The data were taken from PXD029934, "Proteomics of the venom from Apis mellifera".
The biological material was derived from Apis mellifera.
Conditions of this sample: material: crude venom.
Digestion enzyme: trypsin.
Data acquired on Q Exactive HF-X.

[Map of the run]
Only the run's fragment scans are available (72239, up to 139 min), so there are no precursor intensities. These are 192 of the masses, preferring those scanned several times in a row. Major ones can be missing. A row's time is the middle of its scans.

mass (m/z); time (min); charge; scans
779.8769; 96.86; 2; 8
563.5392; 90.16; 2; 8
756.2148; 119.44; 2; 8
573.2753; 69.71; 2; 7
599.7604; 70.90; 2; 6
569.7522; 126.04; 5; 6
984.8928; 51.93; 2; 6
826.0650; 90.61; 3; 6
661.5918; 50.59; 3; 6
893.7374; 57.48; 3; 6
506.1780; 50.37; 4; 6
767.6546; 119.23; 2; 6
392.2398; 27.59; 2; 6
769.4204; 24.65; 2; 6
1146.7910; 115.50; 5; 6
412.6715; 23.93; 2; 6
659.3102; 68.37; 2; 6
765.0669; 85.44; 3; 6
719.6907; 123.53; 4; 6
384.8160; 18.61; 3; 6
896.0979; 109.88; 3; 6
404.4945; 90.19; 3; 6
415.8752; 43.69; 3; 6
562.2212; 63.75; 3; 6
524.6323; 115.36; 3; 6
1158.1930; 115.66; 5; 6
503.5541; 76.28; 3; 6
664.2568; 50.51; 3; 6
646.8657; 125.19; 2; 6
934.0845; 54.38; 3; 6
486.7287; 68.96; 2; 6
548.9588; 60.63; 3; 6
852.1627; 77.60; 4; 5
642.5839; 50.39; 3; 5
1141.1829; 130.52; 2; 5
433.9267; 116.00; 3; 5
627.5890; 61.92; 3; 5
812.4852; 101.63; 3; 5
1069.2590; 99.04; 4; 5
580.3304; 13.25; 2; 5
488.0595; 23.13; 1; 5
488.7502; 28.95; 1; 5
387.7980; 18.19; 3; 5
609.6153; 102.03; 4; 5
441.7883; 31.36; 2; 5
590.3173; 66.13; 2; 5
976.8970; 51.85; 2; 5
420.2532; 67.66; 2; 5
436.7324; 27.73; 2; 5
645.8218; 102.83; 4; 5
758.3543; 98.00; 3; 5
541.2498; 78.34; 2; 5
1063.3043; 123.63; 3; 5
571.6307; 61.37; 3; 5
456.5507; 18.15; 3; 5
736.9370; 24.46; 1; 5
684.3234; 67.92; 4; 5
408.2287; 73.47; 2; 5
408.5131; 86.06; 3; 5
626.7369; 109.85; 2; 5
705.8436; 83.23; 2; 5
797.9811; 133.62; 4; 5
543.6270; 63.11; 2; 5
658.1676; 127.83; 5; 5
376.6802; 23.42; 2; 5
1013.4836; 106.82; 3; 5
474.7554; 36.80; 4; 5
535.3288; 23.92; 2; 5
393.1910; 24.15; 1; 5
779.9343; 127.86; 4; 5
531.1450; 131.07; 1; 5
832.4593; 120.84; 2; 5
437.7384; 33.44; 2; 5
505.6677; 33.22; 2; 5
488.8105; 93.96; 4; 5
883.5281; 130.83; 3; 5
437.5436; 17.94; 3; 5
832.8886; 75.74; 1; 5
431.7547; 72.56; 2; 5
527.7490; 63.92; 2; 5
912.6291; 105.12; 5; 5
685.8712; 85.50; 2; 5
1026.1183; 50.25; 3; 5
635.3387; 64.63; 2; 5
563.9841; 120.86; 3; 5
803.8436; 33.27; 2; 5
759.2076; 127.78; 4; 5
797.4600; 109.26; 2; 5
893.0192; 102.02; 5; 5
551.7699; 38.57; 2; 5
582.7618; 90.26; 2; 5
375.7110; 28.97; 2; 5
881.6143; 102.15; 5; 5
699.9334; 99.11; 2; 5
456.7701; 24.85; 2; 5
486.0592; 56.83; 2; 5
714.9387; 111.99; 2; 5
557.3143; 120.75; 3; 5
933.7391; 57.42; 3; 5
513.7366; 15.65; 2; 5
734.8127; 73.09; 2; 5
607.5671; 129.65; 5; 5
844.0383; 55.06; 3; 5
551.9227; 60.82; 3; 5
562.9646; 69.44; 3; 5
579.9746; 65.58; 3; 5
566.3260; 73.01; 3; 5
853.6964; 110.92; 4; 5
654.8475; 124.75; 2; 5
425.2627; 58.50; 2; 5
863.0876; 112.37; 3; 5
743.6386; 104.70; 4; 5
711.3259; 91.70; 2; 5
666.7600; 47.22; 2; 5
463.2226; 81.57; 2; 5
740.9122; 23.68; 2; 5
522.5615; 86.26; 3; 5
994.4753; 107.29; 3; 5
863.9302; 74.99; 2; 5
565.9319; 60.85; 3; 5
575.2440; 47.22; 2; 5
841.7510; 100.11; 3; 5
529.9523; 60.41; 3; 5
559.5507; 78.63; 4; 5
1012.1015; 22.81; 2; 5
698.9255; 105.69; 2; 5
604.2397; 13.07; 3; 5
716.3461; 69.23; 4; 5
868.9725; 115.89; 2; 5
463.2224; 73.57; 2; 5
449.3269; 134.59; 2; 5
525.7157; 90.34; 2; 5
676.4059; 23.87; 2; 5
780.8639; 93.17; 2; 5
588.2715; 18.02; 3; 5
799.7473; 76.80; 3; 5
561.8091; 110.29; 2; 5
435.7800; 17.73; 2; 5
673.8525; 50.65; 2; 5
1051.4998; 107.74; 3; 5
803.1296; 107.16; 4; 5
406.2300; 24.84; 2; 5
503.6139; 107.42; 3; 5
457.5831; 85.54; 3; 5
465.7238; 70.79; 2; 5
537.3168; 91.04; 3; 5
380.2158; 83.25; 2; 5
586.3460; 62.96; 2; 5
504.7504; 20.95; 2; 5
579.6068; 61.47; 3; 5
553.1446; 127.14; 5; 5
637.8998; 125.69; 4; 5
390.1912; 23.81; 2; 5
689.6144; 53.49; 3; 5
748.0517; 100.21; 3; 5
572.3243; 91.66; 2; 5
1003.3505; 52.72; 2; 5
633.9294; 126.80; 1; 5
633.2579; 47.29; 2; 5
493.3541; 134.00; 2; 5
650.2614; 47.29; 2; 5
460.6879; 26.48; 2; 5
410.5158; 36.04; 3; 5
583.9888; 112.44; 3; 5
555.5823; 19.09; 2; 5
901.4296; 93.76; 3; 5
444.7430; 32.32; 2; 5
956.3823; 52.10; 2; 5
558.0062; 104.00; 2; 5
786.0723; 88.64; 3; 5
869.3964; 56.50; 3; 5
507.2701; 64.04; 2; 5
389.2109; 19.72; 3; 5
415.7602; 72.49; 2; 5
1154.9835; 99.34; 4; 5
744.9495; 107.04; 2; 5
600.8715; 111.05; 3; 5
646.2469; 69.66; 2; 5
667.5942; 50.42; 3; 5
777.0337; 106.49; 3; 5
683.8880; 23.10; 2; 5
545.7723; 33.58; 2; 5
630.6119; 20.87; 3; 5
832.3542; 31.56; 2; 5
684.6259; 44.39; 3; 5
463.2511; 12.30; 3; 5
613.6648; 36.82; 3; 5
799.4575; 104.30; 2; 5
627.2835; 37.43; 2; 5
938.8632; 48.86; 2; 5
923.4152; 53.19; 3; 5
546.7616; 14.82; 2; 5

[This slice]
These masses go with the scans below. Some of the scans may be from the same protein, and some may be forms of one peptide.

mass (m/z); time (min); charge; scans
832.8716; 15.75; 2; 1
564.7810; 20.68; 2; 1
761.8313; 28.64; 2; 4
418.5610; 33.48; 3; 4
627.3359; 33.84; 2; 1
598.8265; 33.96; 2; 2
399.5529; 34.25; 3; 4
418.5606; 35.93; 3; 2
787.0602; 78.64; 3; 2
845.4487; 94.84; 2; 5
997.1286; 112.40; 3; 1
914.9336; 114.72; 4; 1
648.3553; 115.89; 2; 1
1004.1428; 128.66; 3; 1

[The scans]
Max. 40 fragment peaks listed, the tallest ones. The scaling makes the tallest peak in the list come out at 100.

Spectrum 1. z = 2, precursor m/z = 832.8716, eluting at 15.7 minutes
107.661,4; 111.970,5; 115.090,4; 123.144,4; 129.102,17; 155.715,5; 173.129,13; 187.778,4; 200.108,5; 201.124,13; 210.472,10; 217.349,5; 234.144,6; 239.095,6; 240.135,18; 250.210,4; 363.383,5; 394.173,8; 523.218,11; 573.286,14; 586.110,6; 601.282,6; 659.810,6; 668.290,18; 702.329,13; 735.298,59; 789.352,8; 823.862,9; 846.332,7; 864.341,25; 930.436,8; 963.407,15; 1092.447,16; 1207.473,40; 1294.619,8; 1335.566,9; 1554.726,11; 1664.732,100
Match: SLEKDEVEPDEC(cam)SK
Est. probability: 99%
Protein: Prosaposin isoform X1 (408808, A0A7M7GQ60)
What each peak is: y2 at 234.144 | y3 at 394.173 | y4 at 523.218 | y6 at 735.298 | y7 at 864.341 | y8 at 963.407 | y9 at 1092.447 | y10 at 1207.473 | y11 at 1335.566 | y11++ at 668.290 | y13++ at 789.352 | b2 at 201.124 | b5 at 573.286 | b6 at 702.329 | b8 at 930.436 | y1-H2O at 129.102 | y7-H2O at 846.332 | a2 at 173.129 | p-H2O++ at 823.862 | p at 1664.732

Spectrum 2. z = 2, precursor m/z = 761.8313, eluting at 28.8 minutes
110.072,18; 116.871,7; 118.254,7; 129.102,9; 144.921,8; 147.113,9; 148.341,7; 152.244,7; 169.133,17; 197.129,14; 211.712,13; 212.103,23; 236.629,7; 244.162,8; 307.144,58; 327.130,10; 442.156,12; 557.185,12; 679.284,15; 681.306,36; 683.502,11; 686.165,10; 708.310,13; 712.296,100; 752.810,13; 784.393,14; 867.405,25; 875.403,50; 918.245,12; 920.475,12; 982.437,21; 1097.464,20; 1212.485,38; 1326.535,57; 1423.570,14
Match: VPNDDDSVC(cam)TIC(cam)K
Est. probability: 99%
Protein: Prosaposin isoform X1 (408808, A0A7M7GQ60)
What each peak is: y1 at 147.113 | y2 at 307.144 | y5 at 681.306 | y7 at 867.405 | y8 at 982.437 | y9 at 1097.464 | y10 at 1212.485 | y11 at 1326.535 | y12 at 1423.570 | y12++ at 712.296 | b2 at 197.129 | y1-H2O at 129.102 | a2 at 169.133 | int PN at 212.103 | int PND at 327.130 | int PNDD at 442.156 | int PNDDD at 557.185

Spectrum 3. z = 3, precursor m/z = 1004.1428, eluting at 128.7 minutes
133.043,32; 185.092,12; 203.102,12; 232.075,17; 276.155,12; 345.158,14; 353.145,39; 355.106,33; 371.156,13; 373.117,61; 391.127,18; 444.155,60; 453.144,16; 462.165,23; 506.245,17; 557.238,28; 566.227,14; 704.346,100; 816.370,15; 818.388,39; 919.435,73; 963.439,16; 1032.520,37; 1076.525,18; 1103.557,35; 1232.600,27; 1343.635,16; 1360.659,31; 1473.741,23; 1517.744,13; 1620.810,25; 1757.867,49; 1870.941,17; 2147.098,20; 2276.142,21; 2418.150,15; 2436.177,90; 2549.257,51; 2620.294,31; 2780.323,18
Match: ETC(cam)ALC(cam)EYILHFIQEAITNPTTEEK
Est. probability: 99%
Protein: Prosaposin isoform X1 (408808, A0A7M7GQ60)
What each peak is: y2 at 276.155 | y3++ at 203.102 | y4 at 506.245 | y6 at 704.346 | y7 at 818.388 | y8 at 919.435 | y9 at 1032.520 | y10 at 1103.557 | y11 at 1232.600 | y12 at 1360.659 | y13 at 1473.741 | y14 at 1620.810 | y15 at 1757.867 | y16 at 1870.941 | y18 at 2147.098 | y19 at 2276.142 | y20 at 2436.177 | y21 at 2549.257 | y22 at 2620.294 | y23 at 2780.323 | b3 at 391.127 | b4 at 462.165 | y12-NH3 at 1343.635 | y20-H2O at 2418.150 | b3-H2O at 373.117 | b4-H2O at 444.155 | b5-H2O at 557.238 | int C(cam)A at 232.075 | int C(cam)AL at 345.158 | int C(cam)EY at 453.144 | int LC(cam)EY at 566.227 | imm(C(cam)) at 133.043

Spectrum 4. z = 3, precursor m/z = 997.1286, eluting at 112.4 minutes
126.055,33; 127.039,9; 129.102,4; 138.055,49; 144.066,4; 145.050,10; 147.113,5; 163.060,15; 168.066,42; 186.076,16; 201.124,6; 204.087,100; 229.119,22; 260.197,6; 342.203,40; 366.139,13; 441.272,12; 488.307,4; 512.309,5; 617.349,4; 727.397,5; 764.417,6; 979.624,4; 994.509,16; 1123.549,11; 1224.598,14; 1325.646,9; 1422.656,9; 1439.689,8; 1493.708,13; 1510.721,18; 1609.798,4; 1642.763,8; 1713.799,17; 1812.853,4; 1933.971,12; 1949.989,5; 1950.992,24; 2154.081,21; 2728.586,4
Match: DLLVANTTETEFEEVLK, glycosylated (about 1038 Da of glycan, composition uncertain)
Est. probability: 90%
Protein: Prosaposin isoform X1 (408808, A0A7M7GQ60)
What each peak is: y1 at 147.113 | y2 at 260.197 | y4 at 488.307 | y5 at 617.349 | y6 at 764.417 | y8 at 994.509 | y9 at 1123.549 | y10 at 1224.598 | y11 at 1325.646 | y12 at 1439.689 | y13 at 1510.721 | y14 at 1609.798 | b2 at 229.119 | b3 at 342.203 | b4 at 441.272 | b5 at 512.309 | b7 at 727.397 | y1-H2O at 129.102 | y12-NH3 at 1422.656 | y13-NH3 at 1493.708 | a2 at 201.124 | HexNAc fragment oxonium at 138.055 | HexNAc fragment oxonium at 144.066 | HexNAc-2H2O oxonium at 168.066 | HexNAc-H2O oxonium at 186.076 | HexNAc oxonium at 204.087 | HexHexNAc oxonium at 366.139 | Y0 at 1950.992 | Y1 at 2154.081

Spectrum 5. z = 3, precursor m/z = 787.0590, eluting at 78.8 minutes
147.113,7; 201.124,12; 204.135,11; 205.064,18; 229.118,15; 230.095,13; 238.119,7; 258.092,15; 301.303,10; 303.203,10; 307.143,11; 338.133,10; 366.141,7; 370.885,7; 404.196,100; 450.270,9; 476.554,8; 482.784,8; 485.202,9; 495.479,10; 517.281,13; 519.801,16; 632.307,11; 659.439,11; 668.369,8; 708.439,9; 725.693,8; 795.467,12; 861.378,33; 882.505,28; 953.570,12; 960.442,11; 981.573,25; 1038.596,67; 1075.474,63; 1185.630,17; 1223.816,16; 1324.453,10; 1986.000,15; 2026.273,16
Match: VEIRPLSSVGM(ox)VDVNDDLPC(cam)K
Est. probability: 99%
Protein: Prosaposin isoform X1 (408808, A0A7M7GQ60)
What each peak is: y1 at 147.113 | y2 at 307.143 | y3 at 404.196 | y4 at 517.281 | y5 at 632.307 | y7 at 861.378 | y8 at 960.442 | y9 at 1075.474 | b2 at 229.118 | b6 at 708.439 | b7 at 795.467 | b8 at 882.505 | b9 at 981.573 | b10 at 1038.596 | b10++ at 519.801 | b11 at 1185.630 | a2 at 201.124 | int GM(ox) at 205.064 | int PC(cam)-CO at 230.095 | int PC(cam) at 258.092

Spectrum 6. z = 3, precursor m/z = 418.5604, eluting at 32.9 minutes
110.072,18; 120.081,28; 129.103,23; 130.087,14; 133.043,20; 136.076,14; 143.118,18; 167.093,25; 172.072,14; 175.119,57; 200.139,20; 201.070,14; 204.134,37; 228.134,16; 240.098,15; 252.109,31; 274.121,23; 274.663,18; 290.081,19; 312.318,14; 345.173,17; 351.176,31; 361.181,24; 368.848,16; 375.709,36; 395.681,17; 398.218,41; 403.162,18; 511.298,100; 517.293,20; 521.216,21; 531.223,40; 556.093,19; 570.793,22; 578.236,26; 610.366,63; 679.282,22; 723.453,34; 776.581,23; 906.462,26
Match: LC(cam)EQLVGH(cam)LK
Est. probability: 65%
Other contenders: LC(cam)EQLVGHLK(cam) (10%)
The peaks do not settle the modification site.
Protein: Prosaposin isoform X1 (408808, A0A7M7GQ60), if the peptide is right
What each peak is (top candidate): y4 at 511.298 | y5 at 610.366 | y6 at 723.453 | y9++ at 570.793 | b2 at 274.121 | b3 at 403.162 | b4 at 531.223 | y1-H2O at 129.103 | y1-NH3 at 130.087 | int VGH(cam) at 351.176 | imm(H) at 110.072 | imm(C(cam)) at 133.043

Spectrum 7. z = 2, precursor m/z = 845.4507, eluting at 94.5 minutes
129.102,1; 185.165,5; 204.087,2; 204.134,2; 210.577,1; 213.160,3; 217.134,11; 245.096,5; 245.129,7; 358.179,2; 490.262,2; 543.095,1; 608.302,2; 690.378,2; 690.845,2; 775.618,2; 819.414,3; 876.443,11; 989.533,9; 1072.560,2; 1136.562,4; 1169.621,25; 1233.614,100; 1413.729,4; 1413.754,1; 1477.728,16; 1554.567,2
Match: LVPFPM(ox)LGESLGTQGK
Est. probability: 99%
Protein: Prosaposin isoform X1 (408808, A0A7M7GQ60)
What each peak is: y2 at 204.134 | y5 at 490.262 | y7 at 690.378 | y8 at 819.414 | y9 at 876.443 | y10 at 989.533 | y11 at 1136.562 | y12 at 1233.614 | y13++ at 690.845 | y14 at 1477.728 | b2 at 213.160 | y1-H2O at 129.102 | y11-CH4SO at 1072.560 | y12-CH4SO at 1169.621 | y12-H2O++ at 608.302 | y14-CH4SO at 1413.729 | a2 at 185.165 | int PF-CO at 217.134 | int PM(ox) at 245.096 | int PF at 245.129 | int PM(ox)L at 358.179

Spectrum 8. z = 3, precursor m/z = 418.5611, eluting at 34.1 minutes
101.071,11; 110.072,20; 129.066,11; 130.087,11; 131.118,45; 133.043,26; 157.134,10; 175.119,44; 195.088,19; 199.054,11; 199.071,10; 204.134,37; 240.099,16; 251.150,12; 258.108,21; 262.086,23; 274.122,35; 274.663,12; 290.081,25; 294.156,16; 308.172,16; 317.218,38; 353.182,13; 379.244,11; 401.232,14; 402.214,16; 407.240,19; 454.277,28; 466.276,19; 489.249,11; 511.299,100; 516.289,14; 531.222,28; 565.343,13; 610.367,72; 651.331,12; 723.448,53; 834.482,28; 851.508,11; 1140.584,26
Match: not identified

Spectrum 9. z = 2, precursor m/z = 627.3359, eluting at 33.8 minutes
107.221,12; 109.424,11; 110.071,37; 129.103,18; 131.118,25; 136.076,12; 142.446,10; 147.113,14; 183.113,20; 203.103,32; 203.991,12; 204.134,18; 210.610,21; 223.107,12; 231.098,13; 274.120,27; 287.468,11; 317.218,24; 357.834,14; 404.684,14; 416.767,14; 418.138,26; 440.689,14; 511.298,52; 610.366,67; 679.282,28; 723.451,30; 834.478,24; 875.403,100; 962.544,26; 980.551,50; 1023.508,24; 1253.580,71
Match: LC(cam)EQLVGH(cam)LK
Est. probability: 40%
Other contenders: LC(cam)EQLVGHLK(cam) (10%)
The peaks do not settle the modification site.
Protein: Prosaposin isoform X1 (408808, A0A7M7GQ60), if the peptide is right
What each peak is (top candidate): y1 at 147.113 | y4 at 511.298 | y5 at 610.366 | y6 at 723.451 | y8 at 980.551 | b2 at 274.120 | y1-H2O at 129.103 | y7-NH3 at 834.478 | y8-H2O at 962.544 | int C(cam)EQ at 418.138 | imm(H) at 110.071

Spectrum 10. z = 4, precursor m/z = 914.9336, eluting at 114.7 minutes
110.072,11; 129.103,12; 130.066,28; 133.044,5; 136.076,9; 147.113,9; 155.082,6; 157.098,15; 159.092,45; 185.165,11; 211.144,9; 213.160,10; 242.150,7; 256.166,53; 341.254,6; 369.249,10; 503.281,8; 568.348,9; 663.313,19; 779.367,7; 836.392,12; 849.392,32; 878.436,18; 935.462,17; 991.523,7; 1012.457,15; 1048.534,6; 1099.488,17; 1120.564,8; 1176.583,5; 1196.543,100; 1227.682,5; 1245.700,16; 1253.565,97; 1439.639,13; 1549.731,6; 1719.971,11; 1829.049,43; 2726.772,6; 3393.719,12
Match: GVVIQAEGPADLHLLGEQEC(cam)TWGPSYWC(cam)ENIK
Est. probability: 90%
Protein: Prosaposin isoform X1 (408808, A0A7M7GQ60)
What each peak is: y1 at 147.113 | y4 at 503.281 | y5 at 663.313 | y6 at 849.392 | y7 at 1012.457 | y8 at 1099.488 | y9 at 1196.543 | y10 at 1253.565 | y11 at 1439.639 | b2 at 157.098 | b3 at 256.166 | b4 at 369.249 | b6 at 568.348 | a2 at 129.103 | a4 at 341.254 | int GP at 155.082 | int VI-CO at 185.165 | int VI at 213.160 | int IQ at 242.150 | imm(H) at 110.072 | imm(C(cam)) at 133.044 | imm(Y) at 136.076 | imm(W) at 159.092

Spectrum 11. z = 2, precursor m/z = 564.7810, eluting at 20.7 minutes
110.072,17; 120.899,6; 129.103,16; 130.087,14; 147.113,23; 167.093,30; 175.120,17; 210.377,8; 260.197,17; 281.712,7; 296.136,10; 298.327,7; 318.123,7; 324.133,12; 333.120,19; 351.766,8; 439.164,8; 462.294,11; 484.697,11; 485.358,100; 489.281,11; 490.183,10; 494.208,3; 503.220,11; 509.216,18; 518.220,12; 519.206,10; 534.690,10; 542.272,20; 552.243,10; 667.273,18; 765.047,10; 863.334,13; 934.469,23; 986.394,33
Match: (cam)-HEDIDTTLK
Est. probability: 55%
Other contenders: H(cam)EDIDTTLK (35%)
The peaks do not settle the modification site.
Protein: Prosaposin isoform X1 (408808, A0A7M7GQ60)
What each peak is (top candidate): y1 at 147.113 | y2 at 260.197 | y4 at 462.294 | y8 at 934.469 | b2 at 324.133 | b3 at 439.164 | b4 at 552.243 | b5 at 667.273 | y1-H2O at 129.103 | y1-NH3 at 130.087 | a1 at 167.093 | a2 at 296.136 | imm(H) at 110.072

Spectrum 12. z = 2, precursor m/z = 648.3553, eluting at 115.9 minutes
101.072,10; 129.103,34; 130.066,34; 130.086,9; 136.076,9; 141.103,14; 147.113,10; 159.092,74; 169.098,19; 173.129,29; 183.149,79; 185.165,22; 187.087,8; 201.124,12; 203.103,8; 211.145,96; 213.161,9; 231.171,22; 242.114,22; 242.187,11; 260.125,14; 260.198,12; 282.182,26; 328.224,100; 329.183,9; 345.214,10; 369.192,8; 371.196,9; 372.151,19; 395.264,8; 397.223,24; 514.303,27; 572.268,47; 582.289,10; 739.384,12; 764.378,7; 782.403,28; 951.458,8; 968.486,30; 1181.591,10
Match: TVQNEPIWPLV
Est. probability: 99%
Protein: Prosaposin isoform X1 (408808, A0A7M7GQ60)
What each peak is: y2 at 231.171 | y3 at 328.224 | y4 at 514.303 | b2 at 201.124 | b3 at 329.183 | b5 at 572.268 | b7 at 782.403 | b8 at 968.486 | y2-H2O at 213.161 | b8-NH3 at 951.458 | a2 at 173.129 | int PI-CO at 183.149 | int PI at 211.145 | int QNE at 372.151 | int PIW at 397.223 | imm(Q) at 101.072 | imm(W) at 159.092

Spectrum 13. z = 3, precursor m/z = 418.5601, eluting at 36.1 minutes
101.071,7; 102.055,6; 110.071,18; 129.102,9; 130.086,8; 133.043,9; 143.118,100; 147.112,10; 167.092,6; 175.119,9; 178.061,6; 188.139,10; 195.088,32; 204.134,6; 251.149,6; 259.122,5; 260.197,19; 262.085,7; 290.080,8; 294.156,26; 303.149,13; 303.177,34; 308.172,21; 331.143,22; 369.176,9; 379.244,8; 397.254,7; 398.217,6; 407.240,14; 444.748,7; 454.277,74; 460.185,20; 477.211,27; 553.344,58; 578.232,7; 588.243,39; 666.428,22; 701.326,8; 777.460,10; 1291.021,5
Match: (cam)-LC(cam)EQLVGHLK
Est. probability: 90%
Protein: Prosaposin isoform X1 (408808, A0A7M7GQ60)
What each peak is: y1 at 147.112 | y2 at 260.197 | y3 at 397.254 | y4 at 454.277 | y5 at 553.344 | y6 at 666.428 | b2 at 331.143 | b3 at 460.185 | b4 at 588.243 | b5 at 701.326 | y1-H2O at 129.102 | y1-NH3 at 130.086 | y3-H2O at 379.244 | y7-NH3 at 777.460 | a1 at 143.118 | a2 at 303.149 | int GH-CO at 167.092 | int GH at 195.088 | int HL at 251.149 | int C(cam)E-CO at 262.085 | int C(cam)E at 290.080 | int VGH at 294.156 | int GHL at 308.172 | int LVGH at 407.240 | imm(Q) at 101.071 | imm(E) at 102.055 | imm(H) at 110.071 | imm(C(cam)) at 133.043

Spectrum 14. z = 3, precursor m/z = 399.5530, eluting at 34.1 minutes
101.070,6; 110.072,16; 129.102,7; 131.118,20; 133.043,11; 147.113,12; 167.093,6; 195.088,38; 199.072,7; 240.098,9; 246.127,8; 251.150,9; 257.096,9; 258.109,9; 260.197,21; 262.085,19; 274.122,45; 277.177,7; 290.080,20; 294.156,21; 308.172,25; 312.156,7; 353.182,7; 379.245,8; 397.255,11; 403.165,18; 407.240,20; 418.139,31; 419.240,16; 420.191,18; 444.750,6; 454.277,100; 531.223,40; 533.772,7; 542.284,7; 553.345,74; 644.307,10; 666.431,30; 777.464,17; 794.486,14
Compared with scan 13, this peptide measures about 57.02 Da lighter. Recurring here: that scan's y1, y2, y3, y4, y5 and y6. Moved by the same mass: that scan's b2 to 274.122, b3 to 403.165, b4 to 531.223, b5 to 644.307.
Match: LC(cam)EQLVGHLK
Est. probability: 99%
Protein: Prosaposin isoform X1 (408808, A0A7M7GQ60)
What each peak is: y1 at 147.113 | y2 at 260.197 | y3 at 397.255 | y4 at 454.277 | y5 at 553.345 | y5++ at 277.177 | y6 at 666.431 | y7 at 794.486 | y9++ at 542.284 | b2 at 274.122 | b3 at 403.165 | b4 at 531.223 | b5 at 644.307 | y1-H2O at 129.102 | y3-H2O at 379.245 | y7-NH3 at 777.464 | y9-NH3++ at 533.772 | a2 at 246.127 | int GH-CO at 167.093 | int GH at 195.088 | int EQ-H2O at 240.098 | int HL at 251.150 | int EQ at 258.109 | int C(cam)E-CO at 262.085 | int C(cam)E at 290.080 | int VGH at 294.156 | int GHL at 308.172 | int LVGH at 407.240 | int C(cam)EQ at 418.139 | imm(Q) at 101.070 | imm(H) at 110.072 | imm(C(cam)) at 133.043

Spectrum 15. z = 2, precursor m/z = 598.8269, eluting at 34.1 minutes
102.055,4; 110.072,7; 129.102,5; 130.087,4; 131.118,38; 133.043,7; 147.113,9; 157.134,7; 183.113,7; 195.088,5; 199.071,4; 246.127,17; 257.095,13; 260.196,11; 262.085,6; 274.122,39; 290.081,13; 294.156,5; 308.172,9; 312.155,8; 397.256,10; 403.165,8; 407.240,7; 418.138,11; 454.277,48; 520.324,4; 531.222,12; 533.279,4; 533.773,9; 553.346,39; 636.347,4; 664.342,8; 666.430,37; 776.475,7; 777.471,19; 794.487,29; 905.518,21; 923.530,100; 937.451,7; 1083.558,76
Same neutral mass as scan 14, in a different charge state and at about the same time. The peaks in common include that scan's b4, y1, y2, y3, y4, y5, y6 and y7.
Match: LC(cam)EQLVGHLK
Est. probability: 99%
Protein: Prosaposin isoform X1 (408808, A0A7M7GQ60)
What each peak is: y1 at 147.113 | y2 at 260.196 | y3 at 397.256 | y4 at 454.277 | y5 at 553.346 | y6 at 666.430 | y7 at 794.487 | y8 at 923.530 | y9 at 1083.558 | b2 at 274.122 | b3 at 403.165 | b4 at 531.222 | b8 at 937.451 | y1-H2O at 129.102 | y1-NH3 at 130.087 | y8-H2O at 905.518 | y9-H2O++ at 533.279 | y9-NH3++ at 533.773 | a2 at 246.127 | int GH at 195.088 | int C(cam)E-CO at 262.085 | int C(cam)E at 290.081 | int VGH at 294.156 | int GHL at 308.172 | int LVGH at 407.240 | int C(cam)EQ at 418.138 | imm(E) at 102.055 | imm(H) at 110.072 | imm(C(cam)) at 133.043

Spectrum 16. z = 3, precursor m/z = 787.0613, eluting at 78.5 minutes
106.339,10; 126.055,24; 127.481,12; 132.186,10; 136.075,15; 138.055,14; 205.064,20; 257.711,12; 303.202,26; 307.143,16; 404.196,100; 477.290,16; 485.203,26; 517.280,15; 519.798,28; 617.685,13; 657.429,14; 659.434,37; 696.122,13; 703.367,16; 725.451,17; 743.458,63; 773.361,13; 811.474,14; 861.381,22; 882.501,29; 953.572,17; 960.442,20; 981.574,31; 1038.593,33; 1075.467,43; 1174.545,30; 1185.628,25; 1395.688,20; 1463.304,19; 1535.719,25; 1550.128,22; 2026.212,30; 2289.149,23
The same precursor as scan 5 and at about the same time. Recurring here: scan 5's b10++, b11, y2, y3, y4, y7, y8 and y9.
Match: VEIRPLSSVGM(ox)VDVNDDLPC(cam)K
Est. probability: 99%
Protein: Prosaposin isoform X1 (408808, A0A7M7GQ60)
What each peak is: y2 at 307.143 | y3 at 404.196 | y4 at 517.280 | y7 at 861.381 | y8 at 960.442 | y9 at 1075.467 | y10 at 1174.545 | b8 at 882.501 | b9 at 981.574 | b10 at 1038.593 | b10++ at 519.798 | b11 at 1185.628 | a9 at 953.572 | int GM(ox) at 205.064

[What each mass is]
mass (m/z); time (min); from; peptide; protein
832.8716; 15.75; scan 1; SLEKDEVEPDEC(cam)SK; Prosaposin isoform X1 (A0A7M7GQ60)
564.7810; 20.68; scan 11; (cam)-HEDIDTTLK (site uncertain); Prosaposin isoform X1 (A0A7M7GQ60)
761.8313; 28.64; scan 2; VPNDDDSVC(cam)TIC(cam)K; Prosaposin isoform X1 (A0A7M7GQ60)
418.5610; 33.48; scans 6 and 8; LC(cam)EQLVGH(cam)LK (uncertain); Prosaposin isoform X1 (A0A7M7GQ60), if the peptide is right
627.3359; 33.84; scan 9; LC(cam)EQLVGH(cam)LK (only a guess); Prosaposin isoform X1 (A0A7M7GQ60), if the peptide is right
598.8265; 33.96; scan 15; LC(cam)EQLVGHLK; Prosaposin isoform X1 (A0A7M7GQ60)
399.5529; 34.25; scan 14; LC(cam)EQLVGHLK; Prosaposin isoform X1 (A0A7M7GQ60)
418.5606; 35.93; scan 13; (cam)-LC(cam)EQLVGHLK; Prosaposin isoform X1 (A0A7M7GQ60)
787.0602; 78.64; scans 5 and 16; VEIRPLSSVGM(ox)VDVNDDLPC(cam)K; Prosaposin isoform X1 (A0A7M7GQ60)
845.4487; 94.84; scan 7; LVPFPM(ox)LGESLGTQGK; Prosaposin isoform X1 (A0A7M7GQ60)
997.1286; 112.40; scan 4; DLLVANTTETEFEEVLK carrying about 1038 Da of N-glycan of unsettled composition; Prosaposin isoform X1 (A0A7M7GQ60)
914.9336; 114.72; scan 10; GVVIQAEGPADLHLLGEQEC(cam)TWGPSYWC(cam)ENIK; Prosaposin isoform X1 (A0A7M7GQ60)
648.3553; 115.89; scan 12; TVQNEPIWPLV; Prosaposin isoform X1 (A0A7M7GQ60)
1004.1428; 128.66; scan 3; ETC(cam)ALC(cam)EYILHFIQEAITNPTTEEK; Prosaposin isoform X1 (A0A7M7GQ60)

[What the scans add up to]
- Scans 1, 2, 3, 4, 5, 7, 10, 11, 12, 13, 14, 15 and 16: 10 peptides of Prosaposin isoform X1 (408808, A0A7M7GQ60). These scans cover residues 17-48, 69-81, 177-190, 266-322, 372-382 and 423-463 of its 887 residues. Scans 6 and 9 may belong here too.